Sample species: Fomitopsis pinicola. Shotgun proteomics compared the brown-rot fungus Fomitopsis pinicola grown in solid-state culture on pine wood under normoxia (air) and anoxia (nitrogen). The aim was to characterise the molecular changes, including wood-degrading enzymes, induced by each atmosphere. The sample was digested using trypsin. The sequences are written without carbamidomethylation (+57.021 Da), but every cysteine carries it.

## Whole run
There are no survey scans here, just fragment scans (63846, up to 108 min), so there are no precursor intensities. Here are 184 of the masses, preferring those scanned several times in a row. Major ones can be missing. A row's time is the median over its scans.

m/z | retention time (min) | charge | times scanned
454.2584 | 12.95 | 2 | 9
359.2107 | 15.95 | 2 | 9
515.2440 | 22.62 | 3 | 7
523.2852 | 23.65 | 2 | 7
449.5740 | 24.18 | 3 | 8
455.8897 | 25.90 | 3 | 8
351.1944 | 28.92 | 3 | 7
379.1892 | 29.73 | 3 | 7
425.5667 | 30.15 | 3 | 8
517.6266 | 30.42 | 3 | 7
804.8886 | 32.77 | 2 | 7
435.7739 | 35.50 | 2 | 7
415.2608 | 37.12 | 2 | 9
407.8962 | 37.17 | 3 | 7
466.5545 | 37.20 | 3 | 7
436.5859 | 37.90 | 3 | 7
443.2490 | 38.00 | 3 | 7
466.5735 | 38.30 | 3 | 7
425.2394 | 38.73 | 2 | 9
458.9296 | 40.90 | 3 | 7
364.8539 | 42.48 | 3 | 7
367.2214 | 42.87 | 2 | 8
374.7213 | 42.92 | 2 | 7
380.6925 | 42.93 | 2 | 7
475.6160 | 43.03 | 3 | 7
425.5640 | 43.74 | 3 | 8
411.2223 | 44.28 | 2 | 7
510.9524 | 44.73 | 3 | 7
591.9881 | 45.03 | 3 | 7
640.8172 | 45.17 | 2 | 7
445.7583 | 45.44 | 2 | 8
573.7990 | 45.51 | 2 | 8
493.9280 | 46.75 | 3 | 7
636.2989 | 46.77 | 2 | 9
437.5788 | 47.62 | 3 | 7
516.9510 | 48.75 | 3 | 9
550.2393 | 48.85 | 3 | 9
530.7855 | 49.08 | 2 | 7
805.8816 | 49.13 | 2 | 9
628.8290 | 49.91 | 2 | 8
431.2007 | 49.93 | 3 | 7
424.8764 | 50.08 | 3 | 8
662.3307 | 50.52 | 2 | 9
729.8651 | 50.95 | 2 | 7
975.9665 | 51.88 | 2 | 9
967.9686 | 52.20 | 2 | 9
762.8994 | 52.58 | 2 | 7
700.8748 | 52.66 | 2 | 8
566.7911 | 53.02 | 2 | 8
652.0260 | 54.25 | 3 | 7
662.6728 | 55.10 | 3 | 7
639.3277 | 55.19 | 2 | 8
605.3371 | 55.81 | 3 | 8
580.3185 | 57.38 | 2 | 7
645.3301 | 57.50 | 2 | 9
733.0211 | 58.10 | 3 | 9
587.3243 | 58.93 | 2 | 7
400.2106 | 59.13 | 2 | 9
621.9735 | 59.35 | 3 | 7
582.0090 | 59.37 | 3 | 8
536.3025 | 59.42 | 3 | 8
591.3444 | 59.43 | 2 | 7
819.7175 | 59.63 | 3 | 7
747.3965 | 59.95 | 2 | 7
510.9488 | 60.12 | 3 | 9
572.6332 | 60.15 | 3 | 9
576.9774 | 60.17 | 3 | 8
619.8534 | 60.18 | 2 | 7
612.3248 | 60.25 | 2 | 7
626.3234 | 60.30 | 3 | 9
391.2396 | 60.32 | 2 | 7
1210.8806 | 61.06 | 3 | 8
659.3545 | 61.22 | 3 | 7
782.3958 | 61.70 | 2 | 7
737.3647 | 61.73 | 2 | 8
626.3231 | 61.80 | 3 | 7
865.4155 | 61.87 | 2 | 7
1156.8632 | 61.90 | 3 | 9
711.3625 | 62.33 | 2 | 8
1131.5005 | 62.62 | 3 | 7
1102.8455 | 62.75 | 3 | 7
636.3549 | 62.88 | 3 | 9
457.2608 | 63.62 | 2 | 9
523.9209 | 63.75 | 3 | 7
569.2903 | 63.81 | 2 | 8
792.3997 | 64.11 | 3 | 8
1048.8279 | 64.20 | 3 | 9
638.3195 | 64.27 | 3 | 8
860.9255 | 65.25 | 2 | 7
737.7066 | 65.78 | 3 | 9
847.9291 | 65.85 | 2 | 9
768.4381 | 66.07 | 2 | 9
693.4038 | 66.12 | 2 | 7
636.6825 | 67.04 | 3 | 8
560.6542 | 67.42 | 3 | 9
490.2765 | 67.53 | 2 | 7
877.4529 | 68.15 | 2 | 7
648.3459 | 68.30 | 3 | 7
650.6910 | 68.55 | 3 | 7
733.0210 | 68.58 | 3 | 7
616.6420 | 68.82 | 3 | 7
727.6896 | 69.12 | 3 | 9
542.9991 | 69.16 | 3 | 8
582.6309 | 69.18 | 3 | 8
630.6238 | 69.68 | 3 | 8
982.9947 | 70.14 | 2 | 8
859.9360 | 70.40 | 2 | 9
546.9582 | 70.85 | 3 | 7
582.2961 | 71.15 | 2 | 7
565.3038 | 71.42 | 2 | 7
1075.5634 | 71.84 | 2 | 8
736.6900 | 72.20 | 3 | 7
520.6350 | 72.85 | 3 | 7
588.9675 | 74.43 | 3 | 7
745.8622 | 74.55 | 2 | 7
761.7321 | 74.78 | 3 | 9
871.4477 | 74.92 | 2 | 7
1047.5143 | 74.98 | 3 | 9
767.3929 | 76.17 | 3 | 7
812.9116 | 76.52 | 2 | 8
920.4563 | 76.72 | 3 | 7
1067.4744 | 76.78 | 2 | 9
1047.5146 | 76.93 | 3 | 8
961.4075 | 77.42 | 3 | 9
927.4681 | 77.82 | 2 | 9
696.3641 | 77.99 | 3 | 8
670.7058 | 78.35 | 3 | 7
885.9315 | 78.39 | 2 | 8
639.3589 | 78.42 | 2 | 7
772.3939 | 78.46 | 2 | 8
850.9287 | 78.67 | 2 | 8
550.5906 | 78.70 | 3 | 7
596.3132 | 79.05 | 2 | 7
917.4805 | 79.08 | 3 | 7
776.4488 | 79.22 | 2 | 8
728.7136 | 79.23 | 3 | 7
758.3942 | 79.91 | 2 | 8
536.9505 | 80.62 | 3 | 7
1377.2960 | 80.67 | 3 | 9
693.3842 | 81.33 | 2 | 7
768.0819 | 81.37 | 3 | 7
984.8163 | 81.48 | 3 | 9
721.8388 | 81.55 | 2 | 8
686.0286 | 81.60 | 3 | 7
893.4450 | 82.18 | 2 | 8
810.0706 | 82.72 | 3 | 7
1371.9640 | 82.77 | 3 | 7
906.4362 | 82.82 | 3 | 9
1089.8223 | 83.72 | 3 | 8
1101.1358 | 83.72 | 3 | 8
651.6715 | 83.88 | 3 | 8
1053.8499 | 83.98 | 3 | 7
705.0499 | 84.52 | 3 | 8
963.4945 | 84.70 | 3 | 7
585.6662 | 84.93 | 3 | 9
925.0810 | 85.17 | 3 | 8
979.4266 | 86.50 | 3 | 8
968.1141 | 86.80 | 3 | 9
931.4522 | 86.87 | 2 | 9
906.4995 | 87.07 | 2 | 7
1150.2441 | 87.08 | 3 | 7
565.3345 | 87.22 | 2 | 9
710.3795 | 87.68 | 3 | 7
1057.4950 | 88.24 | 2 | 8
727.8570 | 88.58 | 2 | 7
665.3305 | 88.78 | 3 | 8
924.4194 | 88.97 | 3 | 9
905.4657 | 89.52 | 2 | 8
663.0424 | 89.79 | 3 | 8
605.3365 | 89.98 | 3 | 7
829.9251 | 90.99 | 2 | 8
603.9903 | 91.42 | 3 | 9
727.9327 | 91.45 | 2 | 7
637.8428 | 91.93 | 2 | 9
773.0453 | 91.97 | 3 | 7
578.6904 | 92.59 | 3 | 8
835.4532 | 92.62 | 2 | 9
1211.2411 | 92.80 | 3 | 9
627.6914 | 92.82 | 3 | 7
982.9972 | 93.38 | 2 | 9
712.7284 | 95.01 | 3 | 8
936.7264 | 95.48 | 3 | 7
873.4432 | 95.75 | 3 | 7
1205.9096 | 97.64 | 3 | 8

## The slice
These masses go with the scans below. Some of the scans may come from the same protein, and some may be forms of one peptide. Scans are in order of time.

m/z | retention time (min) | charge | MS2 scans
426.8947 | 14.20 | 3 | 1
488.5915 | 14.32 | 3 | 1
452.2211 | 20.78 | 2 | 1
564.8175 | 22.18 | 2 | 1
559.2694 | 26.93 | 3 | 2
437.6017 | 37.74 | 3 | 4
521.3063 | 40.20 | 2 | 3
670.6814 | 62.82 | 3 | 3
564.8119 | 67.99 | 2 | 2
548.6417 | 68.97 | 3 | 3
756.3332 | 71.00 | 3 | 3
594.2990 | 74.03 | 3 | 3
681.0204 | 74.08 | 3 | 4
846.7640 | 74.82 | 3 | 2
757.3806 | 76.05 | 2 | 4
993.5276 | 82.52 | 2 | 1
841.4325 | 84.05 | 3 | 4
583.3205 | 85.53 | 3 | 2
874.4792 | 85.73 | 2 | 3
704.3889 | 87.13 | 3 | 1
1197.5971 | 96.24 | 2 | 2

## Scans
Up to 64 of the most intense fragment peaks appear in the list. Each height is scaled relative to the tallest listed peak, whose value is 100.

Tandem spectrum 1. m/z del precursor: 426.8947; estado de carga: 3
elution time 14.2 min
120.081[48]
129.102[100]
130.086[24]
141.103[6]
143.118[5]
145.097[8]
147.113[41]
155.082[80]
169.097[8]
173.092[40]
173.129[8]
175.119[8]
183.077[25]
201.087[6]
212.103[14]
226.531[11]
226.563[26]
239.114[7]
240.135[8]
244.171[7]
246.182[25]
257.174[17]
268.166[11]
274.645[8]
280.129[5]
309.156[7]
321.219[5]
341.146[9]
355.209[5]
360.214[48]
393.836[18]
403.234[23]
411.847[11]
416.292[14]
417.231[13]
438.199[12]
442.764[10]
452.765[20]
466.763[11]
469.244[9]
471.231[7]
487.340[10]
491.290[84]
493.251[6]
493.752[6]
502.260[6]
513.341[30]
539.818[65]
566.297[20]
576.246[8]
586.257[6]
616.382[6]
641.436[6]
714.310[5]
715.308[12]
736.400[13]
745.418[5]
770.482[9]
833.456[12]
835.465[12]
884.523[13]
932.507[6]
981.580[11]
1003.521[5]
Possible sequences:
1. FKEEEEALRK	0.99
From: Septin-type G domain-containing protein (FOMPIDRAFT_1170470, S8DQJ7, Fomitopsis schrenkii)
Annotated peaks: 120.081 (immonium F), 129.102 (y1-H2O), 130.086 (y1-NH3), 147.113 (y1), 244.171 (y4²⁺), 416.292 (y3), 487.340 (y4), 493.251 (y8-H2O²⁺), 493.752 (y8-NH3²⁺), 502.260 (y8²⁺), 566.297 (y9²⁺), 616.382 (y5), 745.418 (y6), 1003.521 (y8)
Probable co-eluting peptide: EAPPNEKPAVVK [z=3] - 201.087 (b2), 246.182 (y2), 513.341 (y5), 641.436 (y6), 770.482 (y7), 884.523 (y8), 981.580 (y9)

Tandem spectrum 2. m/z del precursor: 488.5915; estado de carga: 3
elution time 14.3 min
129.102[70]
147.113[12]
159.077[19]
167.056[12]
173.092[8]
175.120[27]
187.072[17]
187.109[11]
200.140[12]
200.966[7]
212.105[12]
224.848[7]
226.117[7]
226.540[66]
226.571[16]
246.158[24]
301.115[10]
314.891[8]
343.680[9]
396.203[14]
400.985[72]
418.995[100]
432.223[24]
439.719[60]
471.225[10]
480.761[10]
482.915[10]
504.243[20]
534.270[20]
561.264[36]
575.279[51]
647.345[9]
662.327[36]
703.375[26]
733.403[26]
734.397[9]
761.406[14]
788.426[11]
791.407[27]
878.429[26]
Possible sequences:
1. RFTEQVKAEEAR	0.99
From: Septin-type G domain-containing protein (FOMPIDRAFT_1170470, S8DQJ7, Fomitopsis schrenkii)
Annotated peaks: 175.120 (y1), 246.158 (y2), 343.680 (y6-NH3²⁺), 482.915 (precursor-NH3³⁺), 504.243 (y4), 534.270 (b4), 575.279 (y5), 662.327 (b5), 703.375 (y6), 733.403 (a6), 761.406 (b6)

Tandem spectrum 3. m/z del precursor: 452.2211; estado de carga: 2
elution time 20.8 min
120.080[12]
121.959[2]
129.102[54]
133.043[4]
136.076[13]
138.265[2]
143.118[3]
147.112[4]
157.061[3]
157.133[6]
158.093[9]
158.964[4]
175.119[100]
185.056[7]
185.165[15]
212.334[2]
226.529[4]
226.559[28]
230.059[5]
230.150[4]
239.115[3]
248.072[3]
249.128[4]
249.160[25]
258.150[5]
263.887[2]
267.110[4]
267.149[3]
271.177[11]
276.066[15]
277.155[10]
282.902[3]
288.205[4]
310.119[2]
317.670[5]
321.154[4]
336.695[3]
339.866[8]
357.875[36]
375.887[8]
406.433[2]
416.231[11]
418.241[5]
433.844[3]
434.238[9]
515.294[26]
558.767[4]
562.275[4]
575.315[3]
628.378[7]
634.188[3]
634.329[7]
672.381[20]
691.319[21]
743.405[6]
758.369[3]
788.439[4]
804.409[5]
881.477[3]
Possible sequences:
1. CDLPTAAR	0.99
From: Aldehyde dehydrogenase (FOMPIDRAFT_1055749, S8F429, Fomitopsis schrenkii)
Annotated peaks: 133.043 (a1), 158.093 (y1-NH3), 175.119 (y1), 248.072 (a2), 258.150 (y5²⁺), 276.066 (b2), 418.241 (y4), 515.294 (y5), 628.378 (y6), 743.405 (y7)

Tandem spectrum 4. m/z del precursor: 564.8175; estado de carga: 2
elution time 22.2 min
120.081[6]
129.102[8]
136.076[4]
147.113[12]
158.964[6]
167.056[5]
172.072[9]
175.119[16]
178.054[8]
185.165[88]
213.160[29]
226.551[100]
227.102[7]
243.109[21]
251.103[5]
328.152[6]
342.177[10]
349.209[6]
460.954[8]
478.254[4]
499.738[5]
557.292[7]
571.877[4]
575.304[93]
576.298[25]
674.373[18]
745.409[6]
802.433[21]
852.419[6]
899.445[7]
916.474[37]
Possible sequences:
1. IVNGGIPETTK	0.50
2. LVNGAVPETTK	0.40
Different peptides fit this precursor.
Annotated peaks (best match): 129.102 (y1-H2O), 147.113 (y1), 172.072 (NG internal), 185.165 (a2), 213.160 (b2), 227.102 (PE internal), 328.152 (PET internal), 342.177 (NGGI internal), 349.209 (y3), 478.254 (y4), 557.292 (y5-H2O), 575.304 (y5), 745.409 (y7), 802.433 (y8), 899.445 (y9-NH3), 916.474 (y9)

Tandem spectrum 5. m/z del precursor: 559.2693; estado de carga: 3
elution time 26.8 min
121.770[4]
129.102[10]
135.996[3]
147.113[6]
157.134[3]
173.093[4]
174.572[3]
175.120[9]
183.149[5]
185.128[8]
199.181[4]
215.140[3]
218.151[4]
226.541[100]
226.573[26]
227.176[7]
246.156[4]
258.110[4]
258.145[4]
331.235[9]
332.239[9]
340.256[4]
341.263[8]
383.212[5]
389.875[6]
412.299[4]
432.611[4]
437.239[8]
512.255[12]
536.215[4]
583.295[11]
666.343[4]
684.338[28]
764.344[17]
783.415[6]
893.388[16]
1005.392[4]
Possible sequences:
1. PPIEPDDEVTAEHAR	0.99
From: Septin-type G domain-containing protein (FOMPIDRAFT_1170470, S8DQJ7, Fomitopsis schrenkii)
Annotated peaks: 175.120 (y1), 246.156 (y2), 383.212 (y3), 437.239 (b4), 512.255 (y4), 583.295 (y5), 666.343 (y6-H2O), 684.338 (y6), 764.344 (b7), 783.415 (y7), 893.388 (b8)

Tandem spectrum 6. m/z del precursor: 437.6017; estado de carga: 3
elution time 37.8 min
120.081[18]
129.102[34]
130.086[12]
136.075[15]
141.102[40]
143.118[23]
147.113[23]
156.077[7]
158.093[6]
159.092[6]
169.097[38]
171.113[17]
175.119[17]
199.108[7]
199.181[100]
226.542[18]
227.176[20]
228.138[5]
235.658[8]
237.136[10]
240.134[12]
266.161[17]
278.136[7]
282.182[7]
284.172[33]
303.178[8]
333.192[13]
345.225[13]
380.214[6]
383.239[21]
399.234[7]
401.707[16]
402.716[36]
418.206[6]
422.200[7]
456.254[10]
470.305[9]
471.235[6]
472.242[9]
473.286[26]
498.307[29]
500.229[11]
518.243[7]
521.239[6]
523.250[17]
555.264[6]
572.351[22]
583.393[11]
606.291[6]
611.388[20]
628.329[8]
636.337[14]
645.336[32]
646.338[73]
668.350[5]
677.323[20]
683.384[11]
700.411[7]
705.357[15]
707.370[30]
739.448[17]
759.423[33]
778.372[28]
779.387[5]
Possible sequences:
1. IREVIQVQGIR	0.99
From: Septin-type G domain-containing protein (FOMPIDRAFT_1170470, S8DQJ7, Fomitopsis schrenkii)
Annotated peaks: 158.093 (y1-NH3), 175.119 (y1), 345.225 (y3), 399.234 (b3), 456.254 (y4-NH3), 473.286 (y4), 498.307 (b4), 572.351 (y5), 583.393 (a5), 611.388 (b5), 683.384 (y6-NH3), 700.411 (y6), 739.448 (b6)
Probable co-eluting peptide: GIVKEIIHDAGR [z=3] - 171.113 (b2), 303.178 (y3), 418.206 (y4), 555.264 (y5), 668.350 (y6)

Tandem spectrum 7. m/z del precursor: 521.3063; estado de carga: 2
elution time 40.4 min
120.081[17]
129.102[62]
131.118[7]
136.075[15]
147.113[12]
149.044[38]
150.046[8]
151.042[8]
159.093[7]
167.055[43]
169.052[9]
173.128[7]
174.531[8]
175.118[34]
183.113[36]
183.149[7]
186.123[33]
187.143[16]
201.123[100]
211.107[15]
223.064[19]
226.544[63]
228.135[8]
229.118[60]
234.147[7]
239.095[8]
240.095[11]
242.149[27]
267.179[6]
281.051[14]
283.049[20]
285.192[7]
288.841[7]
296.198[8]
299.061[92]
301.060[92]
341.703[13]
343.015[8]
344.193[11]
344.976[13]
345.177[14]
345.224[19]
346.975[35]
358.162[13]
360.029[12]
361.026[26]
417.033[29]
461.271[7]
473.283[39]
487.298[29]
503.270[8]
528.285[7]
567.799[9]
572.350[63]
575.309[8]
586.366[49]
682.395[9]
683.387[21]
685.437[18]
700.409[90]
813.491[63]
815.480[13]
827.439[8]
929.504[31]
Relative to scan 6, the neutral mass is about 269.19 Da lighter. Shared peaks include that scan's y1, y3, y4, y5 and y6. Moved by the same mass: that scan's b4 to 229.118 (b2 here).
Possible sequences:
1. EVIQVQGIR	0.99
From: Septin-type G domain-containing protein (FOMPIDRAFT_1170470, S8DQJ7, Fomitopsis schrenkii)
Annotated peaks: 175.118 (y1), 201.123 (a2), 211.107 (b2-H2O), 229.118 (b2), 345.224 (y3), 473.283 (y4), 572.350 (y5), 683.387 (y6-NH3), 700.409 (y6), 813.491 (y7)

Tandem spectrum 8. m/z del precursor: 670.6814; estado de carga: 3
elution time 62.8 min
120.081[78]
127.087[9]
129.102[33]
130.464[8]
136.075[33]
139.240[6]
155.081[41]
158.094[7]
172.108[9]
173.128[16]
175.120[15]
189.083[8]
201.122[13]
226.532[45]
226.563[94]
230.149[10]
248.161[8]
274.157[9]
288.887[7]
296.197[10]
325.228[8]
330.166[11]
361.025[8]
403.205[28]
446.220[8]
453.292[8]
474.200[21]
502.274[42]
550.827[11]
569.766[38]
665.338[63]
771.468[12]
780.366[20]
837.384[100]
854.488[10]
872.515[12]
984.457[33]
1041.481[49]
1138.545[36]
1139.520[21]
Possible sequences:
1. TKLTVIDTPGFGDYVNNR	0.99
From: Septin-type G domain-containing protein (FOMPIDRAFT_1170470, S8DQJ7, Fomitopsis schrenkii)
Annotated peaks: 120.081 (immonium F), 127.087 (PG-CO internal), 136.075 (immonium Y), 155.081 (PG internal), 158.094 (y1-NH3), 173.128 (TV-CO internal), 175.120 (y1), 201.122 (TV internal), 230.149 (b2), 325.228 (b3-H2O), 330.166 (IDT internal), 403.205 (y3), 474.200 (PGFGD internal), 502.274 (y4), 569.766 (y10²⁺), 665.338 (y5), 771.468 (b7), 780.366 (y6), 837.384 (y7), 854.488 (b8-H2O), 872.515 (b8), 984.457 (y8), 1041.481 (y9), 1138.545 (y10)

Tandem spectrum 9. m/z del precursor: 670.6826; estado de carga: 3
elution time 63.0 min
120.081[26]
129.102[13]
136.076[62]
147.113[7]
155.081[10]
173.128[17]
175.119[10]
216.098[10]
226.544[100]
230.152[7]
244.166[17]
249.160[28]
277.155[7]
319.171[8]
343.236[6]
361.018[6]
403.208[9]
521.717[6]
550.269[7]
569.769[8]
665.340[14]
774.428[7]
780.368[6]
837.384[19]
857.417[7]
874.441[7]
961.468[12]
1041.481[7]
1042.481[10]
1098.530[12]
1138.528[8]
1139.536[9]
The same precursor as scan 8 and at about the same time. Shared peaks include scan 8's y1, y3, y5, y6, y7, y9, y10 and y10²⁺.
Possible sequences:
1. TKLTVIDTPGFGDYVNNR	0.99
From: Septin-type G domain-containing protein (FOMPIDRAFT_1170470, S8DQJ7, Fomitopsis schrenkii)
Annotated peaks: 120.081 (immonium F), 136.076 (immonium Y), 175.119 (y1), 230.152 (b2), 343.236 (b3), 403.208 (y3), 569.769 (y10²⁺), 665.340 (y5), 780.368 (y6), 837.384 (y7), 1041.481 (y9), 1138.528 (y10), 1139.536 (y10 13C)

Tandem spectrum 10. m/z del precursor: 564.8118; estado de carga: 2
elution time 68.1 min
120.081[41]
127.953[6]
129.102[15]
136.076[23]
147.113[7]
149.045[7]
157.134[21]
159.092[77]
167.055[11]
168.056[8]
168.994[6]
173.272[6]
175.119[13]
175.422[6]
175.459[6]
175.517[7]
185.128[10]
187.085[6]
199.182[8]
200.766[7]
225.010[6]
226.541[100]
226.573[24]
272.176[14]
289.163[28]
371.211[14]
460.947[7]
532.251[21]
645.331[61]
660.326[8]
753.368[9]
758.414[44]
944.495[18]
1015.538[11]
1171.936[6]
Possible sequences:
1. LAWLLQDNR	0.99
From: Aldehyde dehydrogenase (FOMPIDRAFT_1055749, S8F429, Fomitopsis schrenkii)
Annotated peaks: 157.134 (a2), 159.092 (immonium W), 175.119 (y1), 185.128 (b2), 289.163 (y2), 371.211 (b3), 532.251 (y4), 645.331 (y5), 758.414 (y6), 944.495 (y7), 1015.538 (y8)

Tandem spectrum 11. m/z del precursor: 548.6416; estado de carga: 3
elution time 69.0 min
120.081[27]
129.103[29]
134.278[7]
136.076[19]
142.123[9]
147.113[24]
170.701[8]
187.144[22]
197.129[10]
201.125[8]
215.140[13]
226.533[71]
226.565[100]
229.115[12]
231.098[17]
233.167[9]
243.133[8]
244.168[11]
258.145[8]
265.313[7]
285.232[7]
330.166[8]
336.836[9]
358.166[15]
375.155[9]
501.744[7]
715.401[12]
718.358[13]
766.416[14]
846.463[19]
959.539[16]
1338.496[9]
Possible sequences:
1. LTEVEIIKAELEEK	0.90
From: Septin-type G domain-containing protein (FOMPIDRAFT_1170470, S8DQJ7, Fomitopsis schrenkii)
Annotated peaks: 129.103 (y1-H2O), 147.113 (y1), 187.144 (a2), 197.129 (b2-H2O), 215.140 (b2), 258.145 (y2-H2O), 330.166 (TEV internal), 715.401 (y12²⁺), 718.358 (y6), 846.463 (y7), 959.539 (y8)

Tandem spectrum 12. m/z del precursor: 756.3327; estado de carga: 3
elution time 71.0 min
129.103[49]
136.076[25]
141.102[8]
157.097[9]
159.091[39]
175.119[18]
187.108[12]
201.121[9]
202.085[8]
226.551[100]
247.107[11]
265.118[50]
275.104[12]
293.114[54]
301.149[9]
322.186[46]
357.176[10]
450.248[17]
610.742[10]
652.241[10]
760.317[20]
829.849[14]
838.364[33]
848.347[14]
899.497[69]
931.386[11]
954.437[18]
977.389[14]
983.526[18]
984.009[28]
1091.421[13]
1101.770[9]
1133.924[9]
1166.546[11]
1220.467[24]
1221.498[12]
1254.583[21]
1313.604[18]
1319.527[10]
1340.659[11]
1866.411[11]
Possible sequences:
1. EYLWGVAEVENENHCDFR	0.99
From: Septin-type G domain-containing protein (FOMPIDRAFT_1170470, S8DQJ7, Fomitopsis schrenkii)
Annotated peaks: 129.103 (GV-CO internal), 136.076 (immonium Y), 157.097 (GV internal), 159.091 (immonium W), 175.119 (y1), 265.118 (a2), 275.104 (b2-H2O), 293.114 (b2), 322.186 (y2), 357.176 (GVAE internal), 610.742 (y9²⁺), 760.317 (y12²⁺), 829.849 (y14-NH3²⁺), 838.364 (y14²⁺), 848.347 (y6), 931.386 (y15²⁺), 977.389 (y7), 1091.421 (y8), 1220.467 (y9), 1319.527 (y10)

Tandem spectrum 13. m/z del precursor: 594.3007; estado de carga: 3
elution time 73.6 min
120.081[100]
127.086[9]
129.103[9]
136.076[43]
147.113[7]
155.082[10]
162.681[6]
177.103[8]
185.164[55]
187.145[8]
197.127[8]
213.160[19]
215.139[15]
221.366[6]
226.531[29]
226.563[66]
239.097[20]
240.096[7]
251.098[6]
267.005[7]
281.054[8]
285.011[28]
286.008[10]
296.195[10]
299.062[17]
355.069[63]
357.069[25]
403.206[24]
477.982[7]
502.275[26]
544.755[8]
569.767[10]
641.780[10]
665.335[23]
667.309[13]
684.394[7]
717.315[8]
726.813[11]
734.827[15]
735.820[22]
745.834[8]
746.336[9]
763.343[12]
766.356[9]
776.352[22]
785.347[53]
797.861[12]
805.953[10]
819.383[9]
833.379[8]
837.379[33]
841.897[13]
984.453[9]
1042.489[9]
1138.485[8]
Compared with scan 8, this peptide measures about 229.14 Da lighter. The peaks in common include that scan's y3, y4, y5, y7, y8 and y10²⁺.
Possible sequences:
1. LTVIDTPGFGDYVNNR	0.90
From: Septin-type G domain-containing protein (FOMPIDRAFT_1170470, S8DQJ7, Fomitopsis schrenkii)
Annotated peaks: 120.081 (immonium F), 136.076 (immonium Y), 187.145 (a2), 197.127 (b2-H2O), 215.139 (b2), 296.195 (b3-H2O), 403.206 (y3), 502.275 (y4), 569.767 (y10²⁺), 665.335 (y5), 763.343 (y6-NH3), 837.379 (y7), 984.453 (y8)

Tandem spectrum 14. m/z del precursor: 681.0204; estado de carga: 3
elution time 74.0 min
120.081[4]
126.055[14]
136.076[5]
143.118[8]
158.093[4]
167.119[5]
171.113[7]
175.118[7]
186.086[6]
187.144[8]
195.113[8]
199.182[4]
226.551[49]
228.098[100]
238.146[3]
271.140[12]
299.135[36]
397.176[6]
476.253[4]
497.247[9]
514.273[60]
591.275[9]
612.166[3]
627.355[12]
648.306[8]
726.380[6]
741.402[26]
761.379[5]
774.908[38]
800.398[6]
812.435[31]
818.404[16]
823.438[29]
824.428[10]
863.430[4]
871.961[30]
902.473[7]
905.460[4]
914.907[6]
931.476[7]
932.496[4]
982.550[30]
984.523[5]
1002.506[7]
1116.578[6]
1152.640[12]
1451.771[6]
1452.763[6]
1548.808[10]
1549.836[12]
Possible sequences:
1. (+42.01)-ANAPPPPSDGIGIANLPNQR	0.99
From: Septin-type G domain-containing protein (FOMPIDRAFT_1170470, S8DQJ7, Fomitopsis schrenkii)
Annotated peaks: 143.118 (GI-CO internal), 158.093 (y1-NH3), 167.119 (PP-CO internal), 171.113 (GI internal), 175.118 (y1), 186.086 (NA internal), 195.113 (PP internal), 228.098 (b2), 271.140 (a3), 299.135 (b3), 476.253 (PPPPS internal), 497.247 (y4-NH3), 514.273 (y4), 591.275 (PPPPSD internal), 627.355 (y5), 726.380 (y14²⁺), 741.402 (y6), 774.908 (y15²⁺), 812.435 (y7), 823.438 (y16²⁺), 871.961 (y17²⁺), 982.550 (y9), 1152.640 (y11), 1548.808 (y15)

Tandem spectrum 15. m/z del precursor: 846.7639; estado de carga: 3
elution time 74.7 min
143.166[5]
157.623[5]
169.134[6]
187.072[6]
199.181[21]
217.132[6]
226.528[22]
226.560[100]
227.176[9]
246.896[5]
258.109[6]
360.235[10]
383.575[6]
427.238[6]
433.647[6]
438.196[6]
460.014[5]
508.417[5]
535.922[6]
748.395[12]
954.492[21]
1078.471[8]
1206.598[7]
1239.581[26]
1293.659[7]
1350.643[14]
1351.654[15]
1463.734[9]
Possible sequences:
1. ILGEAM(+15.99)PFSIIGSTEEVTTADGRK	0.90
From: Septin-type G domain-containing protein (FOMPIDRAFT_1170470, S8DQJ7, Fomitopsis schrenkii)
Annotated peaks: 199.181 (a2), 227.176 (b2), 258.109 (GEA internal), 360.235 (y3), 748.395 (y7), 954.492 (y18²⁺), 1206.598 (y11), 1350.643 (y13), 1351.654 (y13 13C), 1463.734 (y14)

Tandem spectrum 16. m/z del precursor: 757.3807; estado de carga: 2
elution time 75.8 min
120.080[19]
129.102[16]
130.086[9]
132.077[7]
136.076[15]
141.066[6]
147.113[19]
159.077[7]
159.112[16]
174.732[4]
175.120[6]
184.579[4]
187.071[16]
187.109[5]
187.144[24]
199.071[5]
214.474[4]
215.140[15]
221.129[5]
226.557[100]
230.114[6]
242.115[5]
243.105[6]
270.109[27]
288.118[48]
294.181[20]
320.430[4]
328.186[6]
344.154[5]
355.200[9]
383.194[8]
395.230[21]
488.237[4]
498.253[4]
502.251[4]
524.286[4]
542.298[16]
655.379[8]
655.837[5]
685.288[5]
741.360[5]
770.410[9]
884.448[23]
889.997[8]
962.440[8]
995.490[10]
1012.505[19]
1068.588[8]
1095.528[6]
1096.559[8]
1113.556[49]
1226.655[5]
Possible sequences:
1. ADTLTQNDLFTFK	0.99
From: Septin-type G domain-containing protein (FOMPIDRAFT_1170470, S8DQJ7, Fomitopsis schrenkii)
Annotated peaks: 120.080 (immonium F), 129.102 (y1-H2O), 130.086 (y1-NH3), 147.113 (y1), 159.077 (a2), 187.071 (b2), 187.144 (TL-CO internal), 215.140 (TL internal), 230.114 (TQ internal), 270.109 (b3-H2O), 288.118 (b3), 294.181 (y2), 344.154 (TQN internal), 383.194 (b4-H2O), 395.230 (y3), 498.253 (y8-NH3²⁺), 502.251 (b5), 524.286 (y4-H2O), 542.298 (y4), 655.379 (y5), 655.837 (y11-NH3²⁺), 770.410 (y6), 884.448 (y7), 995.490 (y8-NH3), 1012.505 (y8), 1113.556 (y9), 1226.655 (y10)

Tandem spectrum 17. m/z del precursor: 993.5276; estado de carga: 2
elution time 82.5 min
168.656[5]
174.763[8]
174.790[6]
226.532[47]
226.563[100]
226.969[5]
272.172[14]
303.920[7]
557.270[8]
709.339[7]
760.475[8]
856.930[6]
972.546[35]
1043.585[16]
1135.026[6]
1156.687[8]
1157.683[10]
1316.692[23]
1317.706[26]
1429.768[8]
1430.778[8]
Possible sequences:
1. VANSGQICLAPDYILVPR	0.90
From: Aldehyde dehydrogenase (FOMPIDRAFT_1055749, S8F429, Fomitopsis schrenkii)
Annotated peaks: 272.172 (y2), 557.270 (b6), 760.475 (y6), 972.546 (y8), 1043.585 (y9), 1156.687 (y10), 1157.683 (y10 13C), 1316.692 (y11), 1317.706 (y11 13C), 1429.768 (y12), 1430.778 (y12 13C)

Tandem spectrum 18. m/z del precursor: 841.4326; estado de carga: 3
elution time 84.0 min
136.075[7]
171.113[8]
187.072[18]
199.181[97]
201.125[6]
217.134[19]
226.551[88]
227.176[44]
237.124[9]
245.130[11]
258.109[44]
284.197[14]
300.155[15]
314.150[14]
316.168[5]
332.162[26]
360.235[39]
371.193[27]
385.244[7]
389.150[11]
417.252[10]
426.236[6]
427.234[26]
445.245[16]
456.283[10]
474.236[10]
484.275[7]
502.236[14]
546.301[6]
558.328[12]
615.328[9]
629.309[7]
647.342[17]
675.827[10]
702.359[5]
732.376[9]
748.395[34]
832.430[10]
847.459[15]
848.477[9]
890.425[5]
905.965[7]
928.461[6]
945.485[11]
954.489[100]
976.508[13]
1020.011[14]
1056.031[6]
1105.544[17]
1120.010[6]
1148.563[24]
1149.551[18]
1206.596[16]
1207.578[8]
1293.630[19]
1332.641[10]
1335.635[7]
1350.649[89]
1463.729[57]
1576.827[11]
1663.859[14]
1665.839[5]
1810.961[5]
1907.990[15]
Compared with scan 15, this peptide measures about 15.99 Da lighter. The peaks in common include scan 15's b2, y3, y7, y11, y13, y14 and y18²⁺.
Possible sequences:
1. ILGEAMPFSIIGSTEEVTTADGRK	0.99
From: Septin-type G domain-containing protein (FOMPIDRAFT_1170470, S8DQJ7, Fomitopsis schrenkii)
Annotated peaks: 171.113 (LG internal), 187.072 (GE internal), 199.181 (a2), 201.125 (SI internal), 217.134 (PF-CO internal), 227.176 (b2), 245.130 (PF internal), 258.109 (GEA internal), 284.197 (b3), 300.155 (LGE internal), 314.150 (PFS-H2O internal), 332.162 (PFS internal), 360.235 (y3), 371.193 (LGEA internal), 389.150 (GEAM internal), 445.245 (PFSI internal), 456.283 (a5), 484.275 (b5), 546.301 (y5), 558.328 (PFSII internal), 647.342 (y6), 675.827 (y13²⁺), 732.376 (y14²⁺), 748.395 (y7), 832.430 (y16²⁺), 847.459 (y8), 905.965 (y17²⁺), 928.461 (b9-H2O), 945.485 (y18-H2O²⁺), 954.489 (y18²⁺), 976.508 (y9), 1020.011 (y19²⁺), 1105.544 (y10), 1148.563 (y22²⁺), 1206.596 (y11), 1293.630 (y12), 1332.641 (y13-H2O), 1350.649 (y13), 1463.729 (y14), 1576.827 (y15), 1663.859 (y16), 1907.990 (y18)

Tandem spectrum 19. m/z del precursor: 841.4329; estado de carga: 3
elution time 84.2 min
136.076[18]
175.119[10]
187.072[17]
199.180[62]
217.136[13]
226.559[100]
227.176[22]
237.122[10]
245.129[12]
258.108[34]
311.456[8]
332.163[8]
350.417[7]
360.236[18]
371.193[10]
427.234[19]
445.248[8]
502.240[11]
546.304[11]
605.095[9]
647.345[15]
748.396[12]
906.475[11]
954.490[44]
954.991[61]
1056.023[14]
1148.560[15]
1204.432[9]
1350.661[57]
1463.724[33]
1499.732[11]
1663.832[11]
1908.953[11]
Same precursor as scan 18 and at about the same time. Recurring here: that scan's y5, y6, y7, y13, y14, y16, y18²⁺ and y22²⁺.
Possible sequences:
1. ILGEAMPFSIIGSTEEVTTADGRK	0.90
From: Septin-type G domain-containing protein (FOMPIDRAFT_1170470, S8DQJ7, Fomitopsis schrenkii)
Annotated peaks: 187.072 (GE internal), 199.180 (a2), 217.136 (PF-CO internal), 227.176 (b2), 245.129 (PF internal), 258.108 (GEA internal), 332.163 (PFS internal), 360.236 (y3), 371.193 (LGEA internal), 445.248 (PFSI internal), 546.304 (y5), 647.345 (y6), 748.396 (y7), 954.490 (y18²⁺), 954.991 (y18²⁺ 13C), 1148.560 (y22²⁺), 1350.661 (y13), 1463.724 (y14), 1663.832 (y16)

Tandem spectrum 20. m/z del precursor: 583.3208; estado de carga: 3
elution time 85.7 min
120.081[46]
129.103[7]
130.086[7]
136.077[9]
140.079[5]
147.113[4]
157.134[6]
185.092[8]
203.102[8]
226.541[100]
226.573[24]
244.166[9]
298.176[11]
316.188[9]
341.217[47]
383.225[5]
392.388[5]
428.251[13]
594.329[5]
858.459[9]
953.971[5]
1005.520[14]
Possible sequences:
1. TTLVNTLFSTELSPPK	0.99
From: Septin-type G domain-containing protein (FOMPIDRAFT_1170470, S8DQJ7, Fomitopsis schrenkii)
Annotated peaks: 120.081 (immonium F), 129.103 (y1-H2O), 130.086 (y1-NH3), 147.113 (y1), 185.092 (b2-H2O), 203.102 (b2), 244.166 (y2), 298.176 (b3-H2O), 316.188 (b3), 341.217 (y3), 428.251 (y4), 858.459 (y8), 1005.520 (y9)

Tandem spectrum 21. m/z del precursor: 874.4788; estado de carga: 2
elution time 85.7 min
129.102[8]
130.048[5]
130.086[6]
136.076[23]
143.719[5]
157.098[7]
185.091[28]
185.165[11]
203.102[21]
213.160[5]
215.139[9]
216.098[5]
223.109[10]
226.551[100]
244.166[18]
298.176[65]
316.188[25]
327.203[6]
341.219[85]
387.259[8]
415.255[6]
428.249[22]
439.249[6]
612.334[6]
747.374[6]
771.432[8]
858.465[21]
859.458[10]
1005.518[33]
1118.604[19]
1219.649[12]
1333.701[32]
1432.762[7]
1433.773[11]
Same neutral mass as scan 20, in a different charge state and at about the same time. The peaks in common include that scan's b2, b3, y2, y3, y4, y8 and y9.
Possible sequences:
1. TTLVNTLFSTELSPPK	0.99
From: Septin-type G domain-containing protein (FOMPIDRAFT_1170470, S8DQJ7, Fomitopsis schrenkii)
Annotated peaks: 129.102 (y1-H2O), 130.086 (y1-NH3), 185.091 (b2-H2O), 185.165 (LV-CO internal), 203.102 (b2), 213.160 (LV internal), 215.139 (TL internal), 216.098 (NT internal), 244.166 (y2), 298.176 (b3-H2O), 316.188 (b3), 327.203 (LVN internal), 341.219 (y3), 387.259 (a4), 415.255 (b4), 428.249 (y4), 612.334 (b6-H2O), 771.432 (y7), 858.465 (y8), 1005.518 (y9), 1118.604 (y10), 1219.649 (y11), 1333.701 (y12), 1432.762 (y13), 1433.773 (y13 13C)

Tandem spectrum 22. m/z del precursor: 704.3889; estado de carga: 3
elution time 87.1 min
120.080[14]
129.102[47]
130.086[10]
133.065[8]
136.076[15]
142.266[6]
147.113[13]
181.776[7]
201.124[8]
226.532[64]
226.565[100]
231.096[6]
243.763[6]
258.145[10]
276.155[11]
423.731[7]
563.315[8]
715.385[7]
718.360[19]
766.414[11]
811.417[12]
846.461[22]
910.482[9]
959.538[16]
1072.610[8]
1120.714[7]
Relative to scan 11, the neutral mass is about 467.24 Da heavier. The peaks in common include scan 11's y1, y6, y7, y8 and y12²⁺.
Possible sequences:
1. (-17.03)-QLDKLTEVEIIKAELEEK	0.99
From: Septin-type G domain-containing protein (FOMPIDRAFT_1170470, S8DQJ7, Fomitopsis schrenkii)
Annotated peaks: 129.102 (y1-H2O), 130.086 (y1-NH3), 147.113 (y1), 258.145 (y2-H2O), 276.155 (y2), 423.731 (y7²⁺), 563.315 (b5-H2O), 715.385 (y12²⁺), 718.360 (y6), 811.417 (b7), 846.461 (y7), 910.482 (b8), 959.538 (y8)

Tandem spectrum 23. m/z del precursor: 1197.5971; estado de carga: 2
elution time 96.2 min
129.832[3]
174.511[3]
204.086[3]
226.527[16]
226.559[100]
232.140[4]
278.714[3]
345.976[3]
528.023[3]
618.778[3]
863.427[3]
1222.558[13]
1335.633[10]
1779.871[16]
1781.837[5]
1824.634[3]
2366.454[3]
Compared with scan 18, the neutral mass is about 128.10 Da lighter. Moved by the same mass: that scan's y3 to 232.140 (y2 here), y13 to 1222.558 (y12 here), y14 to 1335.633 (y13 here), y18 to 1779.871 (y17 here).
Possible sequences:
1. ILGEAMPFSIIGSTEEVTTADGR	0.60
From: Septin-type G domain-containing protein (FOMPIDRAFT_1170470, S8DQJ7, Fomitopsis schrenkii), if the peptide is right
Annotated peaks: 232.140 (y2), 1222.558 (y12), 1335.633 (y13), 1779.871 (y17)

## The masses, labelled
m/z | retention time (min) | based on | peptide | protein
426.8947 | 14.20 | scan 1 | FKEEEEALRK | Septin-type G domain-containing protein (S8DQJ7)
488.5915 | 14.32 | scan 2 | RFTEQVKAEEAR | Septin-type G domain-containing protein (S8DQJ7)
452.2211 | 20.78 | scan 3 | CDLPTAAR | Aldehyde dehydrogenase (S8F429)
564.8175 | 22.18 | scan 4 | IVNGGIPETTK (uncertain) | -
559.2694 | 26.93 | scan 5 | PPIEPDDEVTAEHAR | Septin-type G domain-containing protein (S8DQJ7)
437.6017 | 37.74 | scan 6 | IREVIQVQGIR | Septin-type G domain-containing protein (S8DQJ7)
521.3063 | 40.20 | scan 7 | EVIQVQGIR | Septin-type G domain-containing protein (S8DQJ7)
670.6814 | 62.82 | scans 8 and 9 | TKLTVIDTPGFGDYVNNR | Septin-type G domain-containing protein (S8DQJ7)
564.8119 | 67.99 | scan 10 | LAWLLQDNR | Aldehyde dehydrogenase (S8F429)
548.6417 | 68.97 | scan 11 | LTEVEIIKAELEEK | Septin-type G domain-containing protein (S8DQJ7)
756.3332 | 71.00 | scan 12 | EYLWGVAEVENENHCDFR | Septin-type G domain-containing protein (S8DQJ7)
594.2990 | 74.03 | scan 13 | LTVIDTPGFGDYVNNR | Septin-type G domain-containing protein (S8DQJ7)
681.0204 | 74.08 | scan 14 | (+42.01)-ANAPPPPSDGIGIANLPNQR | Septin-type G domain-containing protein (S8DQJ7)
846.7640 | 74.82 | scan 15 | ILGEAM(+15.99)PFSIIGSTEEVTTADGRK | Septin-type G domain-containing protein (S8DQJ7)
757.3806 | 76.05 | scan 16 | ADTLTQNDLFTFK | Septin-type G domain-containing protein (S8DQJ7)
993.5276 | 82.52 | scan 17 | VANSGQICLAPDYILVPR | Aldehyde dehydrogenase (S8F429)
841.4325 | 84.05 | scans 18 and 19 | ILGEAMPFSIIGSTEEVTTADGRK | Septin-type G domain-containing protein (S8DQJ7)
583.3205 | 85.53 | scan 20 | TTLVNTLFSTELSPPK | Septin-type G domain-containing protein (S8DQJ7)
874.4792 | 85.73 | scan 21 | TTLVNTLFSTELSPPK | Septin-type G domain-containing protein (S8DQJ7)
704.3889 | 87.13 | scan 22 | (-17.03)-QLDKLTEVEIIKAELEEK | Septin-type G domain-containing protein (S8DQJ7)
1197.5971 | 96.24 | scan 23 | ILGEAMPFSIIGSTEEVTTADGR (uncertain) | Septin-type G domain-containing protein (S8DQJ7), if the peptide is right

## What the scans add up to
- Scans 1, 2, 5, 6, 7, 8, 9, 11, 12, 13, 14, 15, 16, 18, 19, 20, 21 and 22: 14 peptides of Septin-type G domain-containing protein (FOMPIDRAFT_1170470, S8DQJ7, Fomitopsis schrenkii). These scans cover residues 2-21, 45-60, 69-86, 90-107, 179-191, 194-204, 208-246, 251-268 and 317-338 of its 385 residues. Scan 23 may belong here too.
- Scans 3, 10 and 17: 3 peptides of Aldehyde dehydrogenase (FOMPIDRAFT_1055749, S8F429, Fomitopsis schrenkii). These scans cover residues 41-49, 231-238 and 245-262 of its 496 residues.